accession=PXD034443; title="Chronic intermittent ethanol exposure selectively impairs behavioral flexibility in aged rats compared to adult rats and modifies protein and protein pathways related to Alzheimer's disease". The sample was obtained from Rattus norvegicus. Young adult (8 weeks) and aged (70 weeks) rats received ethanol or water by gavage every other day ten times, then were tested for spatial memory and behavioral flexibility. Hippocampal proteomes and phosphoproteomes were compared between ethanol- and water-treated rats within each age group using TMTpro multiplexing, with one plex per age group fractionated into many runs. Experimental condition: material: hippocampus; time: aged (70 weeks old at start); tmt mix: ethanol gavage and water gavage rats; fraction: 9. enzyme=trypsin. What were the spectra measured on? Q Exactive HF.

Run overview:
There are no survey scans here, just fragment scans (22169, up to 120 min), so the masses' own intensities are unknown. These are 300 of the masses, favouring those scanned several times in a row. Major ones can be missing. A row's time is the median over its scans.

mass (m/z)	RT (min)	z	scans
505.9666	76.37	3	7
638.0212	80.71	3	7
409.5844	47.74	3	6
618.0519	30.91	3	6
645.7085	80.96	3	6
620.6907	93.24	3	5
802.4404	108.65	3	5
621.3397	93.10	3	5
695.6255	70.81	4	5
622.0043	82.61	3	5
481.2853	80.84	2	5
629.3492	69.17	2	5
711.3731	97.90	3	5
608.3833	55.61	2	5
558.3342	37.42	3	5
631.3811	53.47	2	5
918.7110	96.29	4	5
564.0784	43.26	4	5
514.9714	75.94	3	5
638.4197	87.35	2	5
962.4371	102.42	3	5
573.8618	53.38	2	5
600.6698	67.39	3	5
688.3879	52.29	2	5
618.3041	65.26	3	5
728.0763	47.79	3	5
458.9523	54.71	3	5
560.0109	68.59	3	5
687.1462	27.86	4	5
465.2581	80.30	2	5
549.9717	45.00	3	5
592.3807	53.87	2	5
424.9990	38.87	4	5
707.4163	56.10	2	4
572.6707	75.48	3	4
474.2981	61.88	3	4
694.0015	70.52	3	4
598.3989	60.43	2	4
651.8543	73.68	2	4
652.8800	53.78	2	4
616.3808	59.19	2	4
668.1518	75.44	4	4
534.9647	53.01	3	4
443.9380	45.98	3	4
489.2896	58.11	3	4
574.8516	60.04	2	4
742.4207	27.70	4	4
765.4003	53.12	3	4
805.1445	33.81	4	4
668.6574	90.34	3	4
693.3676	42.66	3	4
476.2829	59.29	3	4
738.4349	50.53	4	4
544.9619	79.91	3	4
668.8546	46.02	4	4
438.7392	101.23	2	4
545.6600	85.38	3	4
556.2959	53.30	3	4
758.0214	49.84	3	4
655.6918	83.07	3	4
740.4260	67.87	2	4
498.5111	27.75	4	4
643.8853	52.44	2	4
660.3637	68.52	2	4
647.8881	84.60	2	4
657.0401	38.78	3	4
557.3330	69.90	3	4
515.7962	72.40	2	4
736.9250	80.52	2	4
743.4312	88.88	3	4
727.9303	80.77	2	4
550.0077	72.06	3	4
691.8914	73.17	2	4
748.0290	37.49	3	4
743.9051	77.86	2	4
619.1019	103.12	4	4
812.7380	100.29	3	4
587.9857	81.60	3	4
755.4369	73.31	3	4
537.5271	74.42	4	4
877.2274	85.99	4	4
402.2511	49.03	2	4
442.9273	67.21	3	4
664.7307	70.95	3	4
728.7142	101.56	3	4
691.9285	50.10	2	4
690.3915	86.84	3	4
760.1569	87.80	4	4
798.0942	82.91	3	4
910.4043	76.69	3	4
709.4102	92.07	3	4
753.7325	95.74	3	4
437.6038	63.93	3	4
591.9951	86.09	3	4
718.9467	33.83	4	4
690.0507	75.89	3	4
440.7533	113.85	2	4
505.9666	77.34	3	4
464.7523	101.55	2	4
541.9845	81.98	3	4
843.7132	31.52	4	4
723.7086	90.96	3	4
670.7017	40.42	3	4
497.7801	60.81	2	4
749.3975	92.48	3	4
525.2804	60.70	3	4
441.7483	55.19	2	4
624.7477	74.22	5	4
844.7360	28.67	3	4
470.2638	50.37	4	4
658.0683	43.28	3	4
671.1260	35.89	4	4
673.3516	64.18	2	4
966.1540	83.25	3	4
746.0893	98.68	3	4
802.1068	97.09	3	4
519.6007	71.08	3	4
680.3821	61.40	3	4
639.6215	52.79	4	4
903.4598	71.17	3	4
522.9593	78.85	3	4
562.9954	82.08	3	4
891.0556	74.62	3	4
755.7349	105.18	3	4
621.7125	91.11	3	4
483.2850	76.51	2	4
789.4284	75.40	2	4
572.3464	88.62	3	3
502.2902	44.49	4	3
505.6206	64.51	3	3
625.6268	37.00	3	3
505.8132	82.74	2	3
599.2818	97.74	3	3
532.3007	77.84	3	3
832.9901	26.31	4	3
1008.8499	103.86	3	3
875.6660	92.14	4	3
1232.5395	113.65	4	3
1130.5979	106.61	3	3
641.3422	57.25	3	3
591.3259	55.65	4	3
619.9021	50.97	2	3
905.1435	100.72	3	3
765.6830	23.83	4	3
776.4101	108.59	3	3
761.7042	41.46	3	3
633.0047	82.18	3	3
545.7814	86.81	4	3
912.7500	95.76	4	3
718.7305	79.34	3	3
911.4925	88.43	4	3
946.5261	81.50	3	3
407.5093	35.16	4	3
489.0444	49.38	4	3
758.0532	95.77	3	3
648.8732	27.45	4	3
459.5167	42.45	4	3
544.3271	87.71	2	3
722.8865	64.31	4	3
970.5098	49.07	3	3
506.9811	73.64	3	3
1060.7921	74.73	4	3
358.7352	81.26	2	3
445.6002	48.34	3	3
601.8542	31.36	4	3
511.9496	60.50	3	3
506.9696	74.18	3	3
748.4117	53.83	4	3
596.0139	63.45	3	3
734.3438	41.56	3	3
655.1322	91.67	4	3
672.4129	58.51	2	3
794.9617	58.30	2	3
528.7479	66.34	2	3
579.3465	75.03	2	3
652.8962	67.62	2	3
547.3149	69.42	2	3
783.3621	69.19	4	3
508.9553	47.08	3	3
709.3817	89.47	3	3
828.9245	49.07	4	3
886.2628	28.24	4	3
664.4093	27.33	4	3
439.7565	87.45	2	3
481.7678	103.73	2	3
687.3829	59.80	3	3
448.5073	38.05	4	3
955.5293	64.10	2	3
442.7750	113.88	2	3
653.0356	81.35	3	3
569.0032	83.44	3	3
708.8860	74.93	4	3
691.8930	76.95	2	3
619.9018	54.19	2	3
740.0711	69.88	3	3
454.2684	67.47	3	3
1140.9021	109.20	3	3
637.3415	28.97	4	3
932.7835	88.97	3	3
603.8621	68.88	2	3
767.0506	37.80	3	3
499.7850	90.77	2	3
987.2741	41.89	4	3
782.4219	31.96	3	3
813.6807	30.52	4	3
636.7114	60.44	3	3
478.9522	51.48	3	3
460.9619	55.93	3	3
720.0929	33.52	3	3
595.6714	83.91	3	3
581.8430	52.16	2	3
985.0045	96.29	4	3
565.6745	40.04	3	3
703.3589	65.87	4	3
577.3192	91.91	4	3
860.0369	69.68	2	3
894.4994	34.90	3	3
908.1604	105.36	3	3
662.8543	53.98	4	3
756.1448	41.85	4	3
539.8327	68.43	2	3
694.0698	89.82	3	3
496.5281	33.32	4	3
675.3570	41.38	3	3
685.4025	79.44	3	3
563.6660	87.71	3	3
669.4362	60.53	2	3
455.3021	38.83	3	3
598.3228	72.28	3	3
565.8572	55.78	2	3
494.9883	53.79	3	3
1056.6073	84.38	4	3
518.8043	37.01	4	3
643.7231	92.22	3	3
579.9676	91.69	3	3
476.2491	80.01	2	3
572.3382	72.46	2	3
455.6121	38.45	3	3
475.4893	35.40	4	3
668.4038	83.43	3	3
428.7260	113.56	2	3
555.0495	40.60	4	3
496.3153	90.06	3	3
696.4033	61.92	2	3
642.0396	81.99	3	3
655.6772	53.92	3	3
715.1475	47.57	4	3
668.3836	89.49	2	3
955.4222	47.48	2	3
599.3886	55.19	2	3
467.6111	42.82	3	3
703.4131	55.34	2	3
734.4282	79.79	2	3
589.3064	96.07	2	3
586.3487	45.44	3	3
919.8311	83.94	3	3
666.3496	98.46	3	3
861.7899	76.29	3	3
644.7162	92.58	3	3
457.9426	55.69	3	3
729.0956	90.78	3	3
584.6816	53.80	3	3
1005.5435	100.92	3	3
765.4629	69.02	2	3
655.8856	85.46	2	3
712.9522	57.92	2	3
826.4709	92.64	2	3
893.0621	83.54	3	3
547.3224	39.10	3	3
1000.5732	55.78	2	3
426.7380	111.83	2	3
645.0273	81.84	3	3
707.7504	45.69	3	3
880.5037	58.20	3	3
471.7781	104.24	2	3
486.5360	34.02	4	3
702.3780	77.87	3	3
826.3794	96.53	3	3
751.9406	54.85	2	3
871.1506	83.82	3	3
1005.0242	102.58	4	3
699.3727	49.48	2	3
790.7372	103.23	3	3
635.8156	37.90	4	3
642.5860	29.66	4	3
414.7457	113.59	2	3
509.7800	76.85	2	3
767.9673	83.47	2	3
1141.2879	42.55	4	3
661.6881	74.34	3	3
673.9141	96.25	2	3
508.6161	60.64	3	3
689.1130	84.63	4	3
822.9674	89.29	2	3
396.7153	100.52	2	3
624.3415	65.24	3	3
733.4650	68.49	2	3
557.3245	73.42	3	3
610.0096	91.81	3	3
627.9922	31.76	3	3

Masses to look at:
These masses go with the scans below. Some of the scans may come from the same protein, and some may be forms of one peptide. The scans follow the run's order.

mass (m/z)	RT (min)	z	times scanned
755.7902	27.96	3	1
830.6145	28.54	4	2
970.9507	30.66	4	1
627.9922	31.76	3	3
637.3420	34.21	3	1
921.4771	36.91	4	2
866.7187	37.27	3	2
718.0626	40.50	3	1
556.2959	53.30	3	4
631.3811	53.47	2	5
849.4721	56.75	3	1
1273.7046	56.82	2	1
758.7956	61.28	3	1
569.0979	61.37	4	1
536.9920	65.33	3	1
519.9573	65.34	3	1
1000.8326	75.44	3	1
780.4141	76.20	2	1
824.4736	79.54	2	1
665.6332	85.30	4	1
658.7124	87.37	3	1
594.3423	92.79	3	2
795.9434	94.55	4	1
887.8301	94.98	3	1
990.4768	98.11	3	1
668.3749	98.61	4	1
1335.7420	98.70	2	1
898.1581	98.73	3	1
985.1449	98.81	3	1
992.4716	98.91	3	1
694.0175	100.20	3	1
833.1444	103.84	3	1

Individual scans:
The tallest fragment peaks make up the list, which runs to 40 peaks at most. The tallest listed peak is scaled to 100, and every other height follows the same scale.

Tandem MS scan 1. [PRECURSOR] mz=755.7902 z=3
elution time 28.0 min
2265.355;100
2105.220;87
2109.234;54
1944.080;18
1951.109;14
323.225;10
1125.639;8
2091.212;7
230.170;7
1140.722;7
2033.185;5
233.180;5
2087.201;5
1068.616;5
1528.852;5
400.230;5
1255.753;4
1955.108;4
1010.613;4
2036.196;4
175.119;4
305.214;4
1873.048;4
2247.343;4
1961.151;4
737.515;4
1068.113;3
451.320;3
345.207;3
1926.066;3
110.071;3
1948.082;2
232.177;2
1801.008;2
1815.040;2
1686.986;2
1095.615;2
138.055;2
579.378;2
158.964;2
Identified fragments: 305.21 is whole tag, 451.32 is y1, 579.38 is y2, 737.52 is b1, 1010.61 is b4, 1125.64 is b5, 1140.72 is y4, 1255.75 is y5, 1528.85 is y8, 1686.99 is b7, 1815.04 is b8, 2265.36 is prec
Likeliest peptide: [TMTpro]-K[TMTpro]GTDDK[TMTpro]EQK[TMTpro]
P(correct): 90%
Next best: n/a
Source protein: Microtubule-associated protein 1A (Map1a, P34926)

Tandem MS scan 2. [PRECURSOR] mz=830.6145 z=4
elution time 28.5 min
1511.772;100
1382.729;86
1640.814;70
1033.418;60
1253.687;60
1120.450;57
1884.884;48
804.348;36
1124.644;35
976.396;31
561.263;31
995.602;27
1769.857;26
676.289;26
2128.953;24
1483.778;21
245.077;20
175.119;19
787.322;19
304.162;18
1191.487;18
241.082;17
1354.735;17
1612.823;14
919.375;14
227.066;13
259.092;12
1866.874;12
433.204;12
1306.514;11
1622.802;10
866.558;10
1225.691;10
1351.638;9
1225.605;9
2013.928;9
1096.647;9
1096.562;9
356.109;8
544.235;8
Identified fragments: 175.12 is y1, 227.07 is int(ED-H2O), 241.08 is int(EE-H2O), 245.08 is int(ED), 259.09 is int(EE), 304.16 is y2, 433.20 is y3, 544.24 is y4-NH3, 561.26 is y4, 676.29 is y5, 787.32 is y6-NH3, 804.35 is y6, 866.56 is b2, 919.38 is y7, 976.40 is y8, 995.60 is b3, 1033.42 is y9, 1096.65 is a4, 1120.45 is y10, 1124.64 is b4, 1191.49 is y11, 1225.69 is a5, 1253.69 is b5, 1306.51 is y12, 1354.74 is a6, 1382.73 is b6, 1483.78 is a7, 1511.77 is b7, 1612.82 is a8, 1622.80 is b8-H2O, 1640.81 is b8, 1769.86 is b9, 1866.87 is b10-H2O, 1884.88 is b10, 2013.93 is b11, 2128.95 is b12
Likeliest peptide: [TMTpro]-EK[TMTpro]EEEEEEEDEDASGGDQDQEER
P(correct): 95%
Next best: n/a
Source protein: RAD21 homolog (S. pombe) (Rad21, A0A8I6ANZ0)

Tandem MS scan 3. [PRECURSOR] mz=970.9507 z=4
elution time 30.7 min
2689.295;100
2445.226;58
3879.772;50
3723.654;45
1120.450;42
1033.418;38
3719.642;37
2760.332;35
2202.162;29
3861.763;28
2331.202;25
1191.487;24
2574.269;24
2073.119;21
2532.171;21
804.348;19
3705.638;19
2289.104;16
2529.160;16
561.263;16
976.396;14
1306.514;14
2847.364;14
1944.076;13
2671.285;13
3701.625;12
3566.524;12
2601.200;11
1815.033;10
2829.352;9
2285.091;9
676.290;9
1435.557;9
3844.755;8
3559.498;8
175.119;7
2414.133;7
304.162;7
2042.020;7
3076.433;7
Compared with scan 2, this peptide measures about 561.34 Da heavier. The peaks in common include that scan's y4, y5, y6, y8, y9, y10, y11 and y12. Moved by the same mass: scan 2's b5 to 1815.03 (b7 here), b6 to 1944.08 (b8 here), b7 to 2073.12 (b9 here), b8 to 2202.16 (b10 here), b9 to 2331.20 (b11 here).
Identified fragments: 175.12 is y1, 304.16 is y2, 561.26 is y4, 676.29 is y5, 804.35 is y6, 976.40 is y8, 1033.42 is y9, 1120.45 is y10, 1191.49 is y11, 1306.51 is y12, 1435.56 is y13, 1815.03 is b7, 1944.08 is b8, 2073.12 is b9, 2202.16 is b10, 2331.20 is b11
Likeliest peptide: [TMTpro]-EK[TMTpro]EK[TMTpro]EEEEEEEDEDASGGDQDQEER
P(correct): 99%
Next best: n/a
Source protein: RAD21 homolog (S. pombe) (Rad21, A0A8I6ANZ0)

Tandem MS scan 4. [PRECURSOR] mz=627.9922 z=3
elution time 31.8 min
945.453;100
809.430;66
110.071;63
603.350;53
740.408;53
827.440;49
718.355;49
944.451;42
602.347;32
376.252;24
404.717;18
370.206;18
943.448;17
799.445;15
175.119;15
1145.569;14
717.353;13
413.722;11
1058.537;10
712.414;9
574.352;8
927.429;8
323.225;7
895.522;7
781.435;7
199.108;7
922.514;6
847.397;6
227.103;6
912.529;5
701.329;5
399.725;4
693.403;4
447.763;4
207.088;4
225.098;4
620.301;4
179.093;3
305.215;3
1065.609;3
Identified fragments: 110.07 is Imm-H, 175.12 is y1, 305.22 is whole tag, 370.21 is b4++, 376.25 is b1, 404.72 is b5-H2O++, 413.72 is b5++, 574.35 is a3, 602.35 is b3, 620.30 is y5, 717.35 is y6, 943.45 is y8
Likeliest peptide: [TMTpro]-APEHSIPEPTQTDR
P(correct): 99%
Next best: n/a
Source protein: Microtubule-associated protein 1A (Map1a, P34926)

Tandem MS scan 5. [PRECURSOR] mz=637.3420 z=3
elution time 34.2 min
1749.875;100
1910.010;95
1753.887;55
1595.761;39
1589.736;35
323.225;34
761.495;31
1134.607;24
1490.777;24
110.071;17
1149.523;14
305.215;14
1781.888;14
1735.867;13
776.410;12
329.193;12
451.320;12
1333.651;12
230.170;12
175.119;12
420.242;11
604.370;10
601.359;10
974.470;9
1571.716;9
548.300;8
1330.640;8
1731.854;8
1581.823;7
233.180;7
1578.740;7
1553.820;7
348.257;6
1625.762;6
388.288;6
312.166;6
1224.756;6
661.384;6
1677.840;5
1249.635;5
Identified fragments: 175.12 is y1, 305.22 is whole tag, 312.17 is y3-NH3, 329.19 is y3, 420.24 is b1, 548.30 is b3, 661.38 is b4, 761.50 is y4, 776.41 is b5, 1134.61 is y7, 1149.52 is b8, 1249.64 is y8, 1490.78 is y11, 1581.82 is b9, 1910.01 is prec
Likeliest peptide: [TMTpro]-DGALDEEN[Deamidated]K[TMTpro]PGR
P(correct): 98%
Next best: n/a
Source protein: Microtubule-associated protein 1A (Map1a, P34926)

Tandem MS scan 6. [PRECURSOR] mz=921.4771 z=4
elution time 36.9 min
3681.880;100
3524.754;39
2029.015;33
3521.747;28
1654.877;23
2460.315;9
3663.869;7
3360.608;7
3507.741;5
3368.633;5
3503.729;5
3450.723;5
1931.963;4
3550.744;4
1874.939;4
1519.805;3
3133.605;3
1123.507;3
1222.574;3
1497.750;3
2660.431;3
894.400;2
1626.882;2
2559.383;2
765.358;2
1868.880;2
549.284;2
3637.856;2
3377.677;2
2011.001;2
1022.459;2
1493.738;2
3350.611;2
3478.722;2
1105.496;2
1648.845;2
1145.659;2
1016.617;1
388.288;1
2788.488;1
Identified fragments: 549.28 is b2, 765.36 is b4, 894.40 is b5, 1016.62 is y7, 1022.46 is b6, 1105.50 is b7-H2O, 1123.51 is b7, 1145.66 is y8, 1222.57 is b8, 1519.81 is y12, 1626.88 is a9, 1648.85 is y13, 1654.88 is b9, 1874.94 is y15, 1931.96 is y16, 2011.00 is y17-H2O, 2029.02 is y17
Likeliest peptide: [TMTpro]-EDSEEQTVK[TMTpro]PGPEEGTSEEGK[TMTpro]GPPTR
P(correct): 99%
Next best: n/a
Source protein: Microtubule-associated protein 1A (Map1a, P34926)

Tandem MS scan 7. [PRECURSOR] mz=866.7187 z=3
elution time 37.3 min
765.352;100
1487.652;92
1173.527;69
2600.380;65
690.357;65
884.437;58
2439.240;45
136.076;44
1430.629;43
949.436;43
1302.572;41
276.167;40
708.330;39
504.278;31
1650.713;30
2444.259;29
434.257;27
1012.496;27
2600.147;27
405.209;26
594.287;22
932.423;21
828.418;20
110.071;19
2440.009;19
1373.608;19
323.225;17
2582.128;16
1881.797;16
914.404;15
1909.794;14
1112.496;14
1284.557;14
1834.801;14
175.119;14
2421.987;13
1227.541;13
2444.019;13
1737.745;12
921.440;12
Identified fragments: 110.07 is Imm-H, 136.08 is Imm-Y, 175.12 is y1, 276.17 is y2, 405.21 is y3, 434.26 is b1, 504.28 is y4, 594.29 is b2, 690.36 is y5, 708.33 is b3, 765.35 is b4, 884.44 is y7, 921.44 is a6, 949.44 is b6, 1012.50 is y8, 1112.50 is b7
Likeliest peptide: [TMTpro]-EC[Carbamidomethyl]NGPSYGGAEC[Carbamidomethyl]QGHWVETR
P(correct): 99%
Next best: n/a
Source protein: Adhesion G protein-coupled receptor B1 (Adgrb1, C0HL12)

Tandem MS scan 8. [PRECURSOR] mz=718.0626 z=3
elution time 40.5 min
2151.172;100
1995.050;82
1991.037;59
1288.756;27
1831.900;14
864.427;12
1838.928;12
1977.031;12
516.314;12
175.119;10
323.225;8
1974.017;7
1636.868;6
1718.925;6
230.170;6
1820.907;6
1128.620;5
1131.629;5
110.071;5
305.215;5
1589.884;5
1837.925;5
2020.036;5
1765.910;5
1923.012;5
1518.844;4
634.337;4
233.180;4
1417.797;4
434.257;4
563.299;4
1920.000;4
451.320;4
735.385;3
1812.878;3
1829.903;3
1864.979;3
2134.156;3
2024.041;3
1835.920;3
Identified fragments: 175.12 is y1, 305.22 is whole tag, 434.26 is b1, 516.31 is y4, 563.30 is b2, 634.34 is b3, 735.39 is b4, 864.43 is b5, 1288.76 is y8, 1417.80 is y9, 1518.84 is y10, 1589.88 is y11, 1636.87 is b9, 1718.93 is y12, 1765.91 is b10, 1864.98 is b11
Likeliest peptide: [TMTpro]-EEATEPQK[TMTpro]DEVLR
P(correct): 99%
Next best: n/a
Source protein: Microtubule-associated protein 1A (Map1a, P34926)

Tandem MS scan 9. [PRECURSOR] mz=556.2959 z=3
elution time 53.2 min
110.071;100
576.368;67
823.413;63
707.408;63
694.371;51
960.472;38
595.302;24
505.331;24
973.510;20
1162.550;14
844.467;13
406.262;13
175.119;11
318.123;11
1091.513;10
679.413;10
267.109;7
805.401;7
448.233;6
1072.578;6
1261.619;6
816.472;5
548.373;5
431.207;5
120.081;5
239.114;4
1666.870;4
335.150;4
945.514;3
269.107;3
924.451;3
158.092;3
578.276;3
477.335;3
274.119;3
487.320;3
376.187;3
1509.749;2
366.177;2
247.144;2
Identified fragments: 110.07 is Imm-H, 120.08 is Imm-F, 158.09 is y1-NH3, 175.12 is y1, 239.11 is int(HE-CO), 247.14 is int(VF), 267.11 is int(HE), 269.11 is int(MH), 318.12 is y2-NH3, 335.15 is y2, 366.18 is int(HEV), 376.19 is int(EVF), 406.26 is b1, 431.21 is y3-NH3, 448.23 is y3, 477.34 is a2, 487.32 is b2-H2O, 505.33 is b2, 548.37 is a3, 576.37 is b3, 578.28 is y4-NH3, 595.30 is y4, 679.41 is a4, 694.37 is y5, 707.41 is b4, 805.40 is y6-H2O, 816.47 is a5, 823.41 is y6, 844.47 is b5, 945.51 is a6, 960.47 is y7, 973.51 is b6, 1072.58 is b7, 1091.51 is y8, 1162.55 is y9, 1261.62 is y10, 1666.87 is prec
Likeliest peptide: [TMTpro]-TVAMHEVFLC[Carbamidomethyl]R
P(correct): 99%
Next best: n/a
Source protein: Sorting nexin (Snx6, F7FPM8)

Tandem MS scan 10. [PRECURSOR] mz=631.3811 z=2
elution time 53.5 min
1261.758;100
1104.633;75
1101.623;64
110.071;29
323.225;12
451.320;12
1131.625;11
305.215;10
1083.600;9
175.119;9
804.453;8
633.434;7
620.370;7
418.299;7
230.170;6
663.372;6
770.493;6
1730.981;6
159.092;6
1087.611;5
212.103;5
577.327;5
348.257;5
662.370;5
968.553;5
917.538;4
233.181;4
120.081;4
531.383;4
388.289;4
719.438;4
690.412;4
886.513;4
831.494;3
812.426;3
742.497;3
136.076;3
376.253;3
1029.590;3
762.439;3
Identified fragments: 175.12 is y1, 305.22 is whole tag, 348.26 is a1, 376.25 is b1, 577.33 is b3, 690.41 is b4, 804.45 is b5, 886.51 is y8, 917.54 is b6, 1261.76 is prec
Likeliest peptide: [TMTpro]-ASNLNLIGR
P(correct): 85%
Next best: n/a
Source protein: Protein cereblon (Crbn, Q56AP7)

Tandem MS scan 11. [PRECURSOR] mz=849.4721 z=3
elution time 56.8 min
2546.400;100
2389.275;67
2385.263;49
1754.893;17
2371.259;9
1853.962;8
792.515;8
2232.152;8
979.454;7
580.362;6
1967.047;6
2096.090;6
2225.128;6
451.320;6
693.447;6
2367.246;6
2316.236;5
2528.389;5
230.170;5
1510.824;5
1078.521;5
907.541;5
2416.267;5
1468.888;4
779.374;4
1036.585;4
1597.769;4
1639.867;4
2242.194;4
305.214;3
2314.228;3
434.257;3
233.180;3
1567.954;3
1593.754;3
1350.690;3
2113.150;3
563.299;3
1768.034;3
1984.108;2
Identified fragments: 305.21 is whole tag, 434.26 is b1, 451.32 is y1, 563.30 is b2, 580.36 is y2, 693.45 is y3, 779.37 is b4, 792.52 is y4, 907.54 is y5, 979.45 is b6, 1036.59 is y6, 1078.52 is b7, 1468.89 is y7, 1510.82 is b8, 1567.95 is y8, 1639.87 is b9, 1754.89 is b10, 1768.03 is y10, 1853.96 is b11, 1967.05 is b12, 1984.11 is y12, 2096.09 is b13, 2113.15 is y13, 2546.40 is prec
Likeliest peptide: [TMTpro]-EESEAEVK[TMTpro]EDVIEK[TMTpro]
P(correct): 99%
Next best: n/a
Source protein: Microtubule-associated protein 1A (Map1a, P34926)

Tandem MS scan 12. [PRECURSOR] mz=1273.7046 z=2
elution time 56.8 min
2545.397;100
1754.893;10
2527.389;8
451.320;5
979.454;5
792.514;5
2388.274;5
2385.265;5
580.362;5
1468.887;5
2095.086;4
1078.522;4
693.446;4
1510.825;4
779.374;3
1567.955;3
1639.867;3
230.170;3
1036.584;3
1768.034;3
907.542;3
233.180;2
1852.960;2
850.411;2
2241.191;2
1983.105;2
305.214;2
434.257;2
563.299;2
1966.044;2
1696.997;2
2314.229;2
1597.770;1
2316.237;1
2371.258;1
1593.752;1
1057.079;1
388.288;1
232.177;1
Same neutral mass as scan 11, in a different charge state and at about the same time. Shared peaks include that scan's y2, y3, y4, y5, y6, y7, y8 and y10.
Identified fragments: 305.21 is whole tag, 434.26 is b1, 451.32 is y1, 563.30 is b2, 580.36 is y2, 693.45 is y3, 779.37 is b4, 792.51 is y4, 850.41 is b5, 907.54 is y5, 979.45 is b6, 1036.58 is y6, 1057.08 is y13++, 1078.52 is b7, 1468.89 is y7, 1510.83 is b8, 1567.96 is y8, 1639.87 is b9, 1697.00 is y9, 1754.89 is b10, 1768.03 is y10
Likeliest peptide: [TMTpro]-EESEAEVK[TMTpro]EDVIEK[TMTpro]
P(correct): 99%
Next best: n/a
Source protein: Microtubule-associated protein 1A (Map1a, P34926)

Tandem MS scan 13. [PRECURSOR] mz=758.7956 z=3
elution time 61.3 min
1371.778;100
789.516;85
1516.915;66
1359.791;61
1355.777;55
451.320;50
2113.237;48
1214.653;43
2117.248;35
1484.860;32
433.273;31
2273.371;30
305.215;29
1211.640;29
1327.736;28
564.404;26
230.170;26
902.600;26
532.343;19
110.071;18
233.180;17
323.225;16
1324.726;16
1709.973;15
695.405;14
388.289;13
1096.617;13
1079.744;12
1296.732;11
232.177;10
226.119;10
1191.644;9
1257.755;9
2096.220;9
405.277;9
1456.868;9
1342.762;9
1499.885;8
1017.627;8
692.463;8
Identified fragments: 305.22 is whole tag, 405.28 is a1, 433.27 is b1, 451.32 is y1, 532.34 is b2, 564.40 is y2, 692.46 is y3, 695.41 is b3, 789.52 is y4, 902.60 is y5, 1017.63 is y6, 1371.78 is b6, 1456.87 is a7, 1484.86 is b7, 1709.97 is b9, 2273.37 is prec
Likeliest peptide: [TMTpro]-QVYK[TMTpro]EDLPQLK[TMTpro] selected as M+1
P(correct): 99%
Next best: n/a
Source protein: Echinoderm microtubule-associated protein-like 5 (Eml5, Q6ED65)

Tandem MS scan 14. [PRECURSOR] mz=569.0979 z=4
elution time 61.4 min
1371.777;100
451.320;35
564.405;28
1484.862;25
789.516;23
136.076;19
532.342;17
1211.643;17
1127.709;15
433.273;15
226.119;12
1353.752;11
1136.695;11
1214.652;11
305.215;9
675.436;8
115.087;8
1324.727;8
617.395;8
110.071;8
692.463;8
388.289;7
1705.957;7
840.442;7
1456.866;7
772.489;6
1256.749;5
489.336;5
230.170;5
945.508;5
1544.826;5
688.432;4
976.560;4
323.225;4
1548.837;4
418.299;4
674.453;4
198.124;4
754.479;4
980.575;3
Identified fragments: 136.08 is Imm-Y, 198.12 is int(PQ-CO), 226.12 is int(PQ), 305.22 is whole tag, 433.27 is b1, 451.32 is y1, 532.34 is b2, 564.41 is y2, 674.45 is y3-H2O, 675.44 is y3-NH3, 692.46 is y3, 772.49 is y4-NH3, 789.52 is y4, 840.44 is int(YK[TMTpro]ED), 1127.71 is b4, 1256.75 is b5, 1371.78 is b6, 1456.87 is a7, 1484.86 is b7
Likeliest peptide: [TMTpro]-QVYK[TMTpro]EDLPQLK[TMTpro]
P(correct): 99%
Next best: n/a
Source protein: Echinoderm microtubule-associated protein-like 5 (Eml5, Q6ED65)

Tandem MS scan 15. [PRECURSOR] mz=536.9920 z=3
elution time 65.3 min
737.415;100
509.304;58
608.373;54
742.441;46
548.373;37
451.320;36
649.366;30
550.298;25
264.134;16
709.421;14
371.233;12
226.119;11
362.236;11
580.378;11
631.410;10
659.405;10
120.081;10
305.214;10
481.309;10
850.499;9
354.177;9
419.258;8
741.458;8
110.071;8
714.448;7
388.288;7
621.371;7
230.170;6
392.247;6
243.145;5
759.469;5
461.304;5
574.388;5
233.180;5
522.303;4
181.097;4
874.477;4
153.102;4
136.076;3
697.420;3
Identified fragments: 120.08 is Imm-F, 153.10 is int(T[Dehydrated]P-CO), 181.10 is int(T[Dehydrated]P), 305.21 is whole tag, 362.24 is b1, 371.23 is y4-H2O++, 451.32 is y1, 481.31 is a2, 509.30 is b2, 548.37 is y2, 580.38 is a3, 608.37 is b3, 631.41 is y3, 709.42 is a4, 737.42 is b4, 741.46 is y4-H2O, 742.44 is y4-NH3, 759.47 is y4, 850.50 is b5
Likeliest peptide: [TMTpro]-GFVEIQT[Dehydrated]PK[TMTpro]
P(correct): 90%
Next best: n/a
Source protein: Aspartate--tRNA ligase, cytoplasmic (Dars1, P15178)

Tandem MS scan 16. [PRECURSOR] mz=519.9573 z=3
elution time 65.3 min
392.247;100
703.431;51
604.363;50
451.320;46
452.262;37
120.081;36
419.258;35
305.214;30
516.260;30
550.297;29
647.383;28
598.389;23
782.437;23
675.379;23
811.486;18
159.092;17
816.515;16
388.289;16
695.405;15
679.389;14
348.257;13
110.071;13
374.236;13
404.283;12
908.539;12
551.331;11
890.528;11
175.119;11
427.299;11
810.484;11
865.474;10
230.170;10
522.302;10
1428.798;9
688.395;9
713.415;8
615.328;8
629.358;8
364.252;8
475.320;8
Identified fragments: 120.08 is Imm-F, 159.09 is Imm-W, 305.21 is whole tag, 364.25 is a1, 392.25 is b1, 451.32 is y1, 598.39 is y2, 647.38 is a3, 675.38 is b3, 695.41 is y3-H2O, 713.42 is y3, 782.44 is y4, 865.47 is y5-H2O
Likeliest peptide: [TMTpro]-SPWTS[Dehydrated]DFK[TMTpro]
P(correct): 50%
Next best: [TMTpro]-SPWTSD[Dehydrated]FK[TMTpro], probability 25%; [TMTpro]-SPWT[Dehydrated]SDFK[TMTpro], probability 10%
Source protein: Microtubule-associated protein 1A (Map1a, P34926)

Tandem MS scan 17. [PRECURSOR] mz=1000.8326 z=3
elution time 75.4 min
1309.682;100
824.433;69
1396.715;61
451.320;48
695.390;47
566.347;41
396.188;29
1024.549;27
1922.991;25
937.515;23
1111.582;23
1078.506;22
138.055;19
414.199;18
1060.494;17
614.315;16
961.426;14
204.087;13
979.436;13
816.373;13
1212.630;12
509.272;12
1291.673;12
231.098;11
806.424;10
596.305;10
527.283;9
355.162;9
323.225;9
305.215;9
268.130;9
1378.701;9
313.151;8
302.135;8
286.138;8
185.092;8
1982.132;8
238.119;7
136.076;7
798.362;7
Identified fragments: 136.08 is Imm-Y, 185.09 is int(PS), 231.10 is b2, 286.14 is int(GLD), 302.14 is b3, 305.22 is whole tag, 313.15 is int(PSAG), 414.20 is int(QGLD), 451.32 is y1, 527.28 is int(PSAGTI), 566.35 is y2, 695.39 is y3, 798.36 is b8-H2O, 806.42 is y4-H2O, 816.37 is b8, 824.43 is y4, 937.52 is y5, 961.43 is b9-H2O, 979.44 is b9, 1024.55 is y6, 1060.49 is b10-H2O, 1078.51 is b10, 1111.58 is y7, 1212.63 is y8, 1291.67 is y9-H2O, 1309.68 is y9, 1378.70 is y10-H2O, 1396.72 is y10, 1922.99 is y16
Likeliest peptide: TEATQGLDYVPSAGTISPTSSLEEDK[TMTpro]
P(correct): 99%
Next best: n/a
Source protein: Microtubule-associated protein 1A (Map1a, P34926)

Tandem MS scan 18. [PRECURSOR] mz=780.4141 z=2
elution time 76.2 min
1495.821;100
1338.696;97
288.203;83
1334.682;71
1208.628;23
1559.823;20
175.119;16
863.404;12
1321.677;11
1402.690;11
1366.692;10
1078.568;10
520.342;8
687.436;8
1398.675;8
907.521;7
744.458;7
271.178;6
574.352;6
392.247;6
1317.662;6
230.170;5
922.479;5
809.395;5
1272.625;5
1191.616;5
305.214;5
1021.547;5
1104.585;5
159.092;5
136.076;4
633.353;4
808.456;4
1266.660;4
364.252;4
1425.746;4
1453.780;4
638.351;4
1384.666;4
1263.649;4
Identified fragments: 136.08 is Imm-Y, 159.09 is Imm-W, 175.12 is y1, 271.18 is y2-NH3, 288.20 is y2, 305.21 is whole tag, 364.25 is a1, 392.25 is b1, 574.35 is b3-CH4SO, 638.35 is b3, 687.44 is b4-CH4SO, 744.46 is b5-CH4SO, 808.46 is b5, 809.40 is y6, 907.52 is b6-CH4SO, 922.48 is y7, 1021.55 is y8, 1104.59 is y9-CH4SO, 1208.63 is b8-CH4SO, 1272.63 is b8, 1559.82 is prec
Likeliest peptide: [TMTpro]-SM[Oxidation]VLGYWDIR
P(correct): 99%
Next best: n/a
Source protein: Glutathione S-transferase Mu 5 (Gstm5, Q9Z1B2)

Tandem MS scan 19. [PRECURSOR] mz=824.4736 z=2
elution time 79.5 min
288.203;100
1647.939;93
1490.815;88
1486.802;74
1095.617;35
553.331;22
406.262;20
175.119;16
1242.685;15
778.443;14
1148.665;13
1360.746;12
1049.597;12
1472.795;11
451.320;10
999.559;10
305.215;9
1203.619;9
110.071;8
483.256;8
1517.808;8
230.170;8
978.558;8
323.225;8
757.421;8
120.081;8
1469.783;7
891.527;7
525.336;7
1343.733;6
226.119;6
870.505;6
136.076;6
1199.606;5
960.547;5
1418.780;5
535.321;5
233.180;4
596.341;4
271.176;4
Identified fragments: 120.08 is Imm-F, 175.12 is y1, 226.12 is int(PQ), 271.18 is y2-NH3, 288.20 is y2, 305.22 is whole tag, 406.26 is b1, 483.26 is y4-NH3, 525.34 is a2, 535.32 is b2-H2O, 553.33 is b2, 596.34 is int(PQLSAV), 757.42 is y7, 778.44 is b4, 870.51 is y8, 891.53 is b5, 960.55 is b6-H2O, 978.56 is b6, 1049.60 is b7, 1095.62 is y10, 1148.67 is b8, 1242.69 is y11, 1360.75 is b10, 1647.94 is prec
Likeliest peptide: [TMTpro]-TFPQLSAVPDIR
P(correct): 99%
Next best: n/a
Source protein: D-glutamate cyclase, mitochondrial (Dglucy, D4A9W3)

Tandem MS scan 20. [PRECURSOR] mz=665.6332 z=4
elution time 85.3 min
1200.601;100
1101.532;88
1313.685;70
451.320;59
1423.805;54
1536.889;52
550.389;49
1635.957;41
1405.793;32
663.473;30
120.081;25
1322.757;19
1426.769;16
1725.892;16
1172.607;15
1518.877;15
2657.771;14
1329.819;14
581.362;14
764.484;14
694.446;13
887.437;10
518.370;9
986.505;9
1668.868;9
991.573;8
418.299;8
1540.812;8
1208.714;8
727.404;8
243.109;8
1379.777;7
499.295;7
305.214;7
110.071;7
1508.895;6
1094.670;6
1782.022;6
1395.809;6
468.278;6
Identified fragments: 110.07 is Imm-H, 243.11 is int(NQ), 305.21 is whole tag, 451.32 is y1, 499.30 is b2, 550.39 is y2, 663.47 is y3, 727.40 is b4, 887.44 is b5, 986.51 is b6, 1101.53 is b7, 1172.61 is a8, 1200.60 is b8, 1313.69 is b9, 1426.77 is b10, 1540.81 is b11, 1668.87 is b12, 1725.89 is b13
Likeliest peptide: [TMTpro]-GHVEC[Carbamidomethyl]VDVLINQGASILVK[TMTpro]
P(correct): 99%
Next best: n/a
Source protein: Ankyrin repeat domain 28 (Ankrd28, A0A8I6APS9)

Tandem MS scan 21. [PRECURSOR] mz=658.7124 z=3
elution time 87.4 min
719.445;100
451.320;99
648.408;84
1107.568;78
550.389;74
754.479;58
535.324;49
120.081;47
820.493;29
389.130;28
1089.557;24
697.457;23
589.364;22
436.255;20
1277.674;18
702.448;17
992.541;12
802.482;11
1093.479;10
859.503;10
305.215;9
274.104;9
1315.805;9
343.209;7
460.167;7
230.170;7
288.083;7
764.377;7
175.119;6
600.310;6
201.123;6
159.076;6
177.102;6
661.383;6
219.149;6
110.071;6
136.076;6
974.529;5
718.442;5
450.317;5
Identified fragments: 120.08 is Imm-F, 159.08 is int(TG), 274.10 is int(TGD), 288.08 is int(GDD), 305.22 is whole tag, 389.13 is int(TGDD), 436.26 is b1, 451.32 is y1, 535.32 is b2, 550.39 is y2, 648.41 is b3, 697.46 is y3, 719.45 is b4, 754.48 is y4, 802.48 is b5-H2O, 820.49 is b5, 859.50 is b6-H2O, 974.53 is b7-H2O, 992.54 is b7, 1089.56 is b8-H2O, 1107.57 is b8, 1277.67 is b10
Likeliest peptide: [TMTpro]-MVLATGDDLGFVK[TMTpro]
P(correct): 99%
Next best: n/a
Source protein: Echinoderm microtubule-associated protein-like 5 (Eml5, Q6ED65)
Probably co-isolated: [TMTpro]-LGNLLDM[Oxidation]MYQEPAR, charge 3, m/z 657.67; its peaks: 175.12 is y1, 343.21 is y3, 589.36 is b3, 600.31 is y5, 702.45 is b4

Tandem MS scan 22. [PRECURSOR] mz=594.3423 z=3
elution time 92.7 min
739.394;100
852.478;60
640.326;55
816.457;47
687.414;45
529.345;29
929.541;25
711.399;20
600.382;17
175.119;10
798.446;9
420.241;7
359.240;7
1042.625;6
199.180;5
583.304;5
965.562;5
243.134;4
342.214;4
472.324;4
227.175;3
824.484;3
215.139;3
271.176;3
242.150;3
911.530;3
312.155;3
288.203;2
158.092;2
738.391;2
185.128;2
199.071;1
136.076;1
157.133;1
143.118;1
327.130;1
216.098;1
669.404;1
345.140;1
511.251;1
Identified fragments: 136.08 is Imm-Y, 157.13 is int(IA-CO), 158.09 is y1-NH3, 175.12 is y1, 185.13 is int(IA), 199.18 is int(LL-CO), 215.14 is int(LE-CO), 216.10 is int(SAG), 227.18 is int(LL), 242.15 is int(AGI), 243.13 is int(LE), 271.18 is y2-NH3, 288.20 is y2, 342.21 is y3-NH3, 345.14 is int(ESAG), 359.24 is y3, 420.24 is b1, 472.32 is y4, 529.35 is y5, 583.30 is b2, 600.38 is y6, 640.33 is b3, 669.40 is y7-H2O, 687.41 is y7, 711.40 is a4, 739.39 is b4, 798.45 is y8-H2O, 816.46 is y8, 824.48 is a5, 852.48 is b5, 911.53 is y9-H2O, 929.54 is y9, 965.56 is b6, 1042.63 is y10
Likeliest peptide: [TMTpro]-DYGVLLESAGIALR
P(correct): 99%
Next best: n/a
Source protein: Thioredoxin-dependent peroxide reductase, mitochondrial (Prdx3, Q9Z0V6)

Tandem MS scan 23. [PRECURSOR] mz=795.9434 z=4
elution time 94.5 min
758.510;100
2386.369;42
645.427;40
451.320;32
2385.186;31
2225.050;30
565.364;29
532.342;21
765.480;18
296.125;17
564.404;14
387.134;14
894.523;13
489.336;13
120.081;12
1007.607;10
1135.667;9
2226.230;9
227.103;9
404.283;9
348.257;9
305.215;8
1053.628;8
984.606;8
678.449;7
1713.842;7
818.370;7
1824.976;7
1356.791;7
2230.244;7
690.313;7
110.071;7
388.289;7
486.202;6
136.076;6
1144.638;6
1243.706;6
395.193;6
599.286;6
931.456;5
Identified fragments: 227.10 is int(PE), 305.22 is whole tag, 387.13 is int(PEC[Carbamidomethyl]), 404.28 is b1, 451.32 is y1, 486.20 is int(PEC[Carbamidomethyl]V), 532.34 is b2, 565.36 is y2, 599.29 is int(PEC[Carbamidomethyl]VL), 645.43 is b3, 678.45 is y3, 758.51 is b4, 765.48 is y4, 894.52 is y5, 984.61 is b6, 1007.61 is y6, 1135.67 is y7, 1144.64 is b7, 1243.71 is b8, 1356.79 is b9, 1824.98 is y14
Likeliest peptide: [TMTpro]-VQILPEC[Carbamidomethyl]VLPSTM[Oxidation]SAVQLESLNK[TMTpro]
P(correct): 99%
Next best: n/a
Source protein: Protein cereblon (Crbn, Q56AP7)

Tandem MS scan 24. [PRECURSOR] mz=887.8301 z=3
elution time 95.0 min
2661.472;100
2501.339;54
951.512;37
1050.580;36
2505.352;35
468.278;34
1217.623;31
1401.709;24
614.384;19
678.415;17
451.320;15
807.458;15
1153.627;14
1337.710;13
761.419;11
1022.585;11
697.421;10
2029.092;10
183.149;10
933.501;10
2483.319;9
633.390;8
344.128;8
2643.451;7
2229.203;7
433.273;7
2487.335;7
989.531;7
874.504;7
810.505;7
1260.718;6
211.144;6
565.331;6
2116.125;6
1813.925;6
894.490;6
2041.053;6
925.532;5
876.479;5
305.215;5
Identified fragments: 305.22 is whole tag, 433.27 is b1, 451.32 is y1, 633.39 is b3, 1813.93 is b14, 2029.09 is y16, 2041.05 is b16, 2116.13 is y17, 2229.20 is y18, 2661.47 is prec
Likeliest peptide: [TMTpro]-QLSPESLGTLQFGELNLGK[TMTpro] and a sodium ion in place of a proton (+21.982 Da), position not fixed by the fragments
P(correct): 30%
Next best: n/a
Source protein: Microtubule-associated protein 1A (Map1a, P34926), if the peptide is right

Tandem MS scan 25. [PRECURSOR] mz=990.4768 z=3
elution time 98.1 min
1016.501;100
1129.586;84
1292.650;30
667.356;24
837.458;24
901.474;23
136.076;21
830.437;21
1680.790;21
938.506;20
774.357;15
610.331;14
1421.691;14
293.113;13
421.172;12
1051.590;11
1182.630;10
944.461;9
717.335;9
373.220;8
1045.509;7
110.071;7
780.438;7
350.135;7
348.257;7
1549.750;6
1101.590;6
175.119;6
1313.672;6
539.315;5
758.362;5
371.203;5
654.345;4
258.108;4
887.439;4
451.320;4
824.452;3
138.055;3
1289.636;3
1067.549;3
Identified fragments: 136.08 is Imm-Y, 175.12 is y1, 258.11 is int(EQ), 293.11 is int(YE), 350.14 is int(YAD), 373.22 is y3, 421.17 is int(YEQ), 539.32 is b2, 717.34 is y6, 774.36 is y7, 830.44 is b4, 887.44 is y8, 901.47 is b5, 944.46 is y9, 1016.50 is b6, 1045.51 is y10, 1101.59 is a7, 1129.59 is b7, 1289.64 is y12, 1292.65 is b8, 1421.69 is b9, 1549.75 is b10, 1680.79 is b11
Likeliest peptide: [TMTpro]-SFQYADIYEQMMLTGLGP[Oxidation]AC[Carbamidomethyl]PTR
P(correct): 85%
Next best: [TMTpro]-SFQYADIYEQMMLTGLGPAC[Carbamidomethyl]P[Oxidation]TR, probability 10%
Source protein: Microtubule-associated protein 1A (Map1a, P34926)

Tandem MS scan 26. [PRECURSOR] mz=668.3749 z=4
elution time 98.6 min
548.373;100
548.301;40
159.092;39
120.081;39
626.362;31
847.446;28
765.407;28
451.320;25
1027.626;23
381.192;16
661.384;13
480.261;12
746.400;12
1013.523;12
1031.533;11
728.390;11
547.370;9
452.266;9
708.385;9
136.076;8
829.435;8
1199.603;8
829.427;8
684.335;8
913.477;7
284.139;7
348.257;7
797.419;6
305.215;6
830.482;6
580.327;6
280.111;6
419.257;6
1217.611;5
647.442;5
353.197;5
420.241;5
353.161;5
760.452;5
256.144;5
Identified fragments: 159.09 is Imm-W, 256.14 is int(PW-CO), 284.14 is int(PW), 305.22 is whole tag, 381.19 is int(PPW), 419.26 is b1, 451.32 is y1, 480.26 is int(PPWV), 548.30 is b2, 548.37 is y2, 647.44 is y3, 684.34 is int(PSWLAE), 728.39 is b4-H2O, 746.40 is b4, 829.44 is b5-H2O, 847.45 is b5, 1013.52 is b7-H2O, 1027.63 is y6, 1031.53 is b7, 1199.60 is b8-H2O, 1217.61 is b8
Likeliest peptide: [TMTpro]-NEPTTPSWLAEIPPWVPK[TMTpro]
P(correct): 99%
Next best: n/a
Source protein: Microtubule-associated protein 1A (Map1a, P34926)

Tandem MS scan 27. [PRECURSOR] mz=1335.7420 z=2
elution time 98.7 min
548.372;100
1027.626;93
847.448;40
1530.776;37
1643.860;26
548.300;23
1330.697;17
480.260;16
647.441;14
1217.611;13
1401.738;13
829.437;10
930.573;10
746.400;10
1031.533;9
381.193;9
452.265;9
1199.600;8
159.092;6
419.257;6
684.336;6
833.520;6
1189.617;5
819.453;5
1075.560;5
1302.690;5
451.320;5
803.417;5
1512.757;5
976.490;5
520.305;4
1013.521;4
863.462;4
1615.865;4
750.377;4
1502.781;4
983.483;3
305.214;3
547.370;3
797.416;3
Same neutral mass as scan 26, at another charge and at about the same time. The peaks in common include that scan's b4, b5, b7, b8, y1, y2, y3 and y6.
Identified fragments: 159.09 is Imm-W, 305.21 is whole tag, 381.19 is int(PPW), 419.26 is b1, 451.32 is y1, 480.26 is int(PPWV), 520.31 is a2, 548.30 is b2, 548.37 is y2, 647.44 is y3, 684.34 is int(PSWLAE), 746.40 is b4, 819.45 is a5, 829.44 is b5-H2O, 833.52 is y4, 847.45 is b5, 930.57 is y5, 1013.52 is b7-H2O, 1027.63 is y6, 1031.53 is b7, 1189.62 is a8, 1199.60 is b8-H2O, 1217.61 is b8, 1330.70 is b9, 1401.74 is b10, 1502.78 is a11, 1512.76 is b11-H2O, 1530.78 is b11, 1615.87 is a12, 1643.86 is b12
Likeliest peptide: [TMTpro]-NEPTTPSWLAEIPPWVPK[TMTpro]
P(correct): 99%
Next best: n/a
Source protein: Microtubule-associated protein 1A (Map1a, P34926)

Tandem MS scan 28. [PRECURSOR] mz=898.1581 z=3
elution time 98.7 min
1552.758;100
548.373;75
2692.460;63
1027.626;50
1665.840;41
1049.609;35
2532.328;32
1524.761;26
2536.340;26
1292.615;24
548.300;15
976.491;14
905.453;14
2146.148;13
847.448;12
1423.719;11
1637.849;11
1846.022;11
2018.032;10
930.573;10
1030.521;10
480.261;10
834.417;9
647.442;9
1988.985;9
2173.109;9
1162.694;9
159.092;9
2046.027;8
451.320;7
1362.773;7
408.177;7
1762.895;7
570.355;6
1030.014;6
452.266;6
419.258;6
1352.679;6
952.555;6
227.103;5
Against scan 26, the neutral mass is about 21.98 Da heavier. The peaks in common include that scan's b1, b2, b5, y1, y2, y3 and y6.
Identified fragments: 159.09 is Imm-W, 227.10 is int(EP), 419.26 is b1, 451.32 is y1, 480.26 is int(PPWV), 548.30 is b2, 548.37 is y2, 647.44 is y3, 847.45 is b5, 930.57 is y5, 1027.63 is y6, 1362.77 is y9, 1524.76 is a11, 1552.76 is b11, 1637.85 is a12, 1665.84 is b12, 1762.90 is b13, 1846.02 is y13, 2018.03 is a15, 2046.03 is b15, 2692.46 is prec
Likeliest peptide: [TMTpro]-NEPTTPSWLAEIPPWVPK[TMTpro], carrying a sodium ion in place of a proton (+21.982 Da) at an undetermined site
P(correct): 90%
Next best: n/a
Source protein: Microtubule-associated protein 1A (Map1a, P34926)

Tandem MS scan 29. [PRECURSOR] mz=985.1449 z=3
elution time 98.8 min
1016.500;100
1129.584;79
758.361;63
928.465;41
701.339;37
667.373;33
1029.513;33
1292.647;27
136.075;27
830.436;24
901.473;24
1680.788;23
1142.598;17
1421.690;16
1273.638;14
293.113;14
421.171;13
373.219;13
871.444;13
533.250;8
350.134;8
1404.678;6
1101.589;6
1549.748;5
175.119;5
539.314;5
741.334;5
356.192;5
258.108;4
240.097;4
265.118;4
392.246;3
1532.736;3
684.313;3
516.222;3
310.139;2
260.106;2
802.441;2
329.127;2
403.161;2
Compared with scan 25, this peptide measures about 16.00 Da lighter. The peaks in common include that scan's b6, b7, b8, b9, b10, b11, y1 and y3. Shifted by that mass: that scan's y6 to 701.34, y7 to 758.36, y8 to 871.44, y9 to 928.47, y10 to 1029.51.
Identified fragments: 136.08 is Imm-Y, 175.12 is y1, 240.10 is int(EQ-H2O), 258.11 is int(EQ), 260.11 is int(QM), 265.12 is int(YE-CO), 293.11 is int(YE), 329.13 is int(PAC[Carbamidomethyl]), 350.13 is int(YAD), 356.19 is y3-NH3, 373.22 is y3, 392.25 is b1, 403.16 is int(YEQ-H2O), 421.17 is int(YEQ), 516.22 is y4-NH3, 533.25 is y4, 539.31 is b2, 667.37 is b3, 684.31 is y6-NH3, 701.34 is y6, 741.33 is y7-NH3, 758.36 is y7, 802.44 is a4, 830.44 is b4, 871.44 is y8, 901.47 is b5, 928.47 is y9, 1016.50 is b6, 1029.51 is y10, 1101.59 is a7, 1129.58 is b7, 1142.60 is y11, 1273.64 is y12, 1292.65 is b8, 1404.68 is y13, 1421.69 is b9, 1532.74 is y14, 1549.75 is b10, 1680.79 is b11
Likeliest peptide: [TMTpro]-SFQYADIYEQMMLTGLGPAC[Carbamidomethyl]PTR
P(correct): 99%
Next best: n/a
Source protein: Microtubule-associated protein 1A (Map1a, P34926)

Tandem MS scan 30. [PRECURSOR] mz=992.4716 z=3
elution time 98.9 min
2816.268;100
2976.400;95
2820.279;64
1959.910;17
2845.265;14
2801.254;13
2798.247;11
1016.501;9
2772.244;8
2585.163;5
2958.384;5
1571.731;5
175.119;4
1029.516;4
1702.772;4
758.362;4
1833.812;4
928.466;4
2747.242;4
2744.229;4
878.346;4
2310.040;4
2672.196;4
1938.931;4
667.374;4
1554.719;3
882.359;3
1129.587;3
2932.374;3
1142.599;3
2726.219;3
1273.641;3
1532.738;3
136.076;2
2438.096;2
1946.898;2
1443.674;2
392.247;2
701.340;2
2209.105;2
Compared with scan 29, the neutral mass is about 21.98 Da heavier. The peaks in common include that scan's y1, y6, y7, y9, y10, y11, y12 and y14. Shifted by that mass: scan 29's b9 to 1443.67, b10 to 1571.73, b11 to 1702.77.
Identified fragments: 136.08 is Imm-Y, 175.12 is y1, 392.25 is b1, 667.37 is b3, 701.34 is y6, 758.36 is y7, 928.47 is y9, 1016.50 is b6, 1029.52 is y10, 1129.59 is b7, 1142.60 is y11, 1273.64 is y12, 1443.67 is b9, 1532.74 is y14, 1571.73 is b10, 1702.77 is b11, 1833.81 is b12, 1946.90 is b13, 1959.91 is y17, 2585.16 is b20-H2O
Likeliest peptide: [TMTpro]-SFQYADIYEQMMLTGLGPAC[Carbamidomethyl]PTR and a sodium ion in place of a proton (+21.982 Da), position not fixed by the fragments
P(correct): 90%
Next best: n/a
Source protein: Microtubule-associated protein 1A (Map1a, P34926)

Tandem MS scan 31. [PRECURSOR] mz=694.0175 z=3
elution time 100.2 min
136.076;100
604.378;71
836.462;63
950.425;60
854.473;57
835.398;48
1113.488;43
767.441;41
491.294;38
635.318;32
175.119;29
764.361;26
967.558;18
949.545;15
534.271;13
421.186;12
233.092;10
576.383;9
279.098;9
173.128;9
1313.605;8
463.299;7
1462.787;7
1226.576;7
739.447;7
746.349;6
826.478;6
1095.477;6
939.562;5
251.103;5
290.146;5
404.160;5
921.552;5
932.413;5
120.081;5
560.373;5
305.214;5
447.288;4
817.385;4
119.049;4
Identified fragments: 136.08 is Imm-Y, 175.12 is y1, 233.09 is int(YS-H2O), 251.10 is int(YS), 279.10 is int(YD), 290.15 is y2, 305.21 is whole tag, 404.16 is y3-NH3, 421.19 is y3, 463.30 is a1, 491.29 is b1, 534.27 is y4, 576.38 is a2, 604.38 is b2, 635.32 is y5, 739.45 is a3, 746.35 is y6-H2O, 764.36 is y6, 767.44 is b3, 817.39 is y7-H2O, 826.48 is a4, 835.40 is y7, 836.46 is b4-H2O, 854.47 is b4, 932.41 is y8-H2O, 939.56 is a5, 949.55 is b5-H2O, 950.43 is y8, 967.56 is b5, 1095.48 is y9-H2O, 1113.49 is y9, 1226.58 is y10, 1313.61 is y11
Likeliest peptide: [TMTpro]-WLYSLYDAETLMDR
P(correct): 99%
Next best: n/a
Source protein: Protein cereblon (Crbn, Q56AP7)

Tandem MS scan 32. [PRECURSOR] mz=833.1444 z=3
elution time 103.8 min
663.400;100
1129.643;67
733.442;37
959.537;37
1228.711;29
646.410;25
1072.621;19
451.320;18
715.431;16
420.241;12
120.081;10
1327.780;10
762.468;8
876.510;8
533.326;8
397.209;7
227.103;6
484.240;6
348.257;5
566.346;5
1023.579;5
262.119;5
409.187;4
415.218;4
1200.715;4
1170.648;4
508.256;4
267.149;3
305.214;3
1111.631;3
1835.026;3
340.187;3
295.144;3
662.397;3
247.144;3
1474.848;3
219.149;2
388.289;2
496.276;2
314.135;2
Identified fragments: 120.08 is Imm-F, 219.15 is int(VF-CO), 227.10 is int(PE), 247.14 is int(VF), 262.12 is int(FN), 267.15 is int(FF-CO), 295.14 is int(FF), 305.21 is whole tag, 314.14 is int(SPE), 340.19 is int(PEL), 397.21 is int(PELG), 409.19 is int(FFN), 420.24 is b1, 451.32 is y1, 496.28 is int(PELGV), 508.26 is int(VFFN), 533.33 is b2, 566.35 is y2, 646.41 is b3, 663.40 is y3, 715.43 is b4-H2O, 733.44 is b4, 762.47 is y4, 876.51 is y5, 959.54 is b6, 1023.58 is y6, 1072.62 is b7, 1111.63 is b8-H2O, 1129.64 is b8, 1170.65 is y7, 1200.72 is a9, 1228.71 is b9, 1327.78 is b10, 1474.85 is b11, 1835.03 is b14
Likeliest peptide: [TMTpro]-N[Deamidated]LISPELGVVFFNVPDK[TMTpro]
P(correct): 99%
Next best: n/a
Source protein: Microtubule-associated protein 1A (Map1a, P34926)

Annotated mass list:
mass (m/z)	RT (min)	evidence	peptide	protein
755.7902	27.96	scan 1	[TMTpro]-K[TMTpro]GTDDK[TMTpro]EQK[TMTpro]	Map1a
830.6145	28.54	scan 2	[TMTpro]-EK[TMTpro]EEEEEEEDEDASGGDQDQEER	Rad21
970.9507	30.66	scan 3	[TMTpro]-EK[TMTpro]EK[TMTpro]EEEEEEEDEDASGGDQDQEER	Rad21
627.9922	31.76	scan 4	[TMTpro]-APEHSIPEPTQTDR	Map1a
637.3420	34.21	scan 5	[TMTpro]-DGALDEEN[Deamidated]K[TMTpro]PGR	Map1a
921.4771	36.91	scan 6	[TMTpro]-EDSEEQTVK[TMTpro]PGPEEGTSEEGK[TMTpro]GPPTR	Map1a
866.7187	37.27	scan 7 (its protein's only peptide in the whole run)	[TMTpro]-EC[Carbamidomethyl]NGPSYGGAEC[Carbamidomethyl]QGHWVETR	Adgrb1 (rests on one peptide)
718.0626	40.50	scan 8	[TMTpro]-EEATEPQK[TMTpro]DEVLR	Map1a
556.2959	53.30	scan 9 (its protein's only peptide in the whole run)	[TMTpro]-TVAMHEVFLC[Carbamidomethyl]R	Snx6 (rests on one peptide)
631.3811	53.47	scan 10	[TMTpro]-ASNLNLIGR	Crbn
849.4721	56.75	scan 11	[TMTpro]-EESEAEVK[TMTpro]EDVIEK[TMTpro]	Map1a
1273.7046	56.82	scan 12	[TMTpro]-EESEAEVK[TMTpro]EDVIEK[TMTpro]	Map1a
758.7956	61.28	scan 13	[TMTpro]-QVYK[TMTpro]EDLPQLK[TMTpro] selected as M+1	Eml5
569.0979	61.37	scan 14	[TMTpro]-QVYK[TMTpro]EDLPQLK[TMTpro]	Eml5
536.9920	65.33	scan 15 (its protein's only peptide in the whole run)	[TMTpro]-GFVEIQT[Dehydrated]PK[TMTpro]	Dars1 (rests on one peptide)
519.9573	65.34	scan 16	[TMTpro]-SPWTS[Dehydrated]DFK[TMTpro] (site uncertain)	Map1a
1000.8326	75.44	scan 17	TEATQGLDYVPSAGTISPTSSLEEDK[TMTpro]	Map1a
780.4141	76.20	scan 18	[TMTpro]-SM[Oxidation]VLGYWDIR	Gstm5
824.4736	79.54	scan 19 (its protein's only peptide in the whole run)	[TMTpro]-TFPQLSAVPDIR	Dglucy (rests on one peptide)
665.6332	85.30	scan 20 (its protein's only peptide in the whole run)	[TMTpro]-GHVEC[Carbamidomethyl]VDVLINQGASILVK[TMTpro]	Ankrd28 (rests on one peptide)
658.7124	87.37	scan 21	[TMTpro]-MVLATGDDLGFVK[TMTpro]	Eml5
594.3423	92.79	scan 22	[TMTpro]-DYGVLLESAGIALR	Prdx3
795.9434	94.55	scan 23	[TMTpro]-VQILPEC[Carbamidomethyl]VLPSTM[Oxidation]SAVQLESLNK[TMTpro]	Crbn
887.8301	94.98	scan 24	[TMTpro]-QLSPESLGTLQFGELNLGK[TMTpro], carrying a sodium ion in place of a proton (+21.982 Da) at an undetermined site (only a guess)	Map1a, if the peptide is right
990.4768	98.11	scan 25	[TMTpro]-SFQYADIYEQMMLTGLGP[Oxidation]AC[Carbamidomethyl]PTR (site uncertain)	Map1a
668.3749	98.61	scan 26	[TMTpro]-NEPTTPSWLAEIPPWVPK[TMTpro]	Map1a
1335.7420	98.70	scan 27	[TMTpro]-NEPTTPSWLAEIPPWVPK[TMTpro]	Map1a
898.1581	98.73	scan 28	[TMTpro]-NEPTTPSWLAEIPPWVPK[TMTpro] with a sodium ion in place of a proton (+21.982 Da); the site is not settled	Map1a
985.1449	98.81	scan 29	[TMTpro]-SFQYADIYEQMMLTGLGPAC[Carbamidomethyl]PTR	Map1a
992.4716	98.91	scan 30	[TMTpro]-SFQYADIYEQMMLTGLGPAC[Carbamidomethyl]PTR plus a sodium ion in place of a proton (+21.982 Da), site not determined	Map1a
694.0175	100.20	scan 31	[TMTpro]-WLYSLYDAETLMDR	Crbn
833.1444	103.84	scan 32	[TMTpro]-N[Deamidated]LISPELGVVFFNVPDK[TMTpro]	Map1a

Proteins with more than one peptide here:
- Scans 1, 4, 5, 6, 8, 11, 12, 16, 17, 25, 26, 27, 28, 29, 30 and 32: 11 peptides of Microtubule-associated protein 1A (Map1a, P34926). These scans cover residues 126-142, 641-654, 878-903, 1035-1060, 1115-1127, 1359-1370, 1474-1487, 1492-1500, 1715-1722, 1797-1814 and 1930-1952 of its 2774 residues. Scan 24 may belong here too.
- Scans 2 and 3: 2 peptides of RAD21 homolog (S. pombe) (Rad21, A0A8I6ANZ0). These scans cover residues 534-558 of its 635 residues.
- Scans 10, 23 and 31: 3 peptides of Protein cereblon (Crbn, Q56AP7). These scans cover residues 185-207, 246-259 and 368-376 of its 445 residues.
- Scans 13, 14 and 21: 2 peptides of Echinoderm microtubule-associated protein-like 5 (Eml5, Q6ED65). These scans cover residues 644-654 and 1206-1218 of its 1977 residues.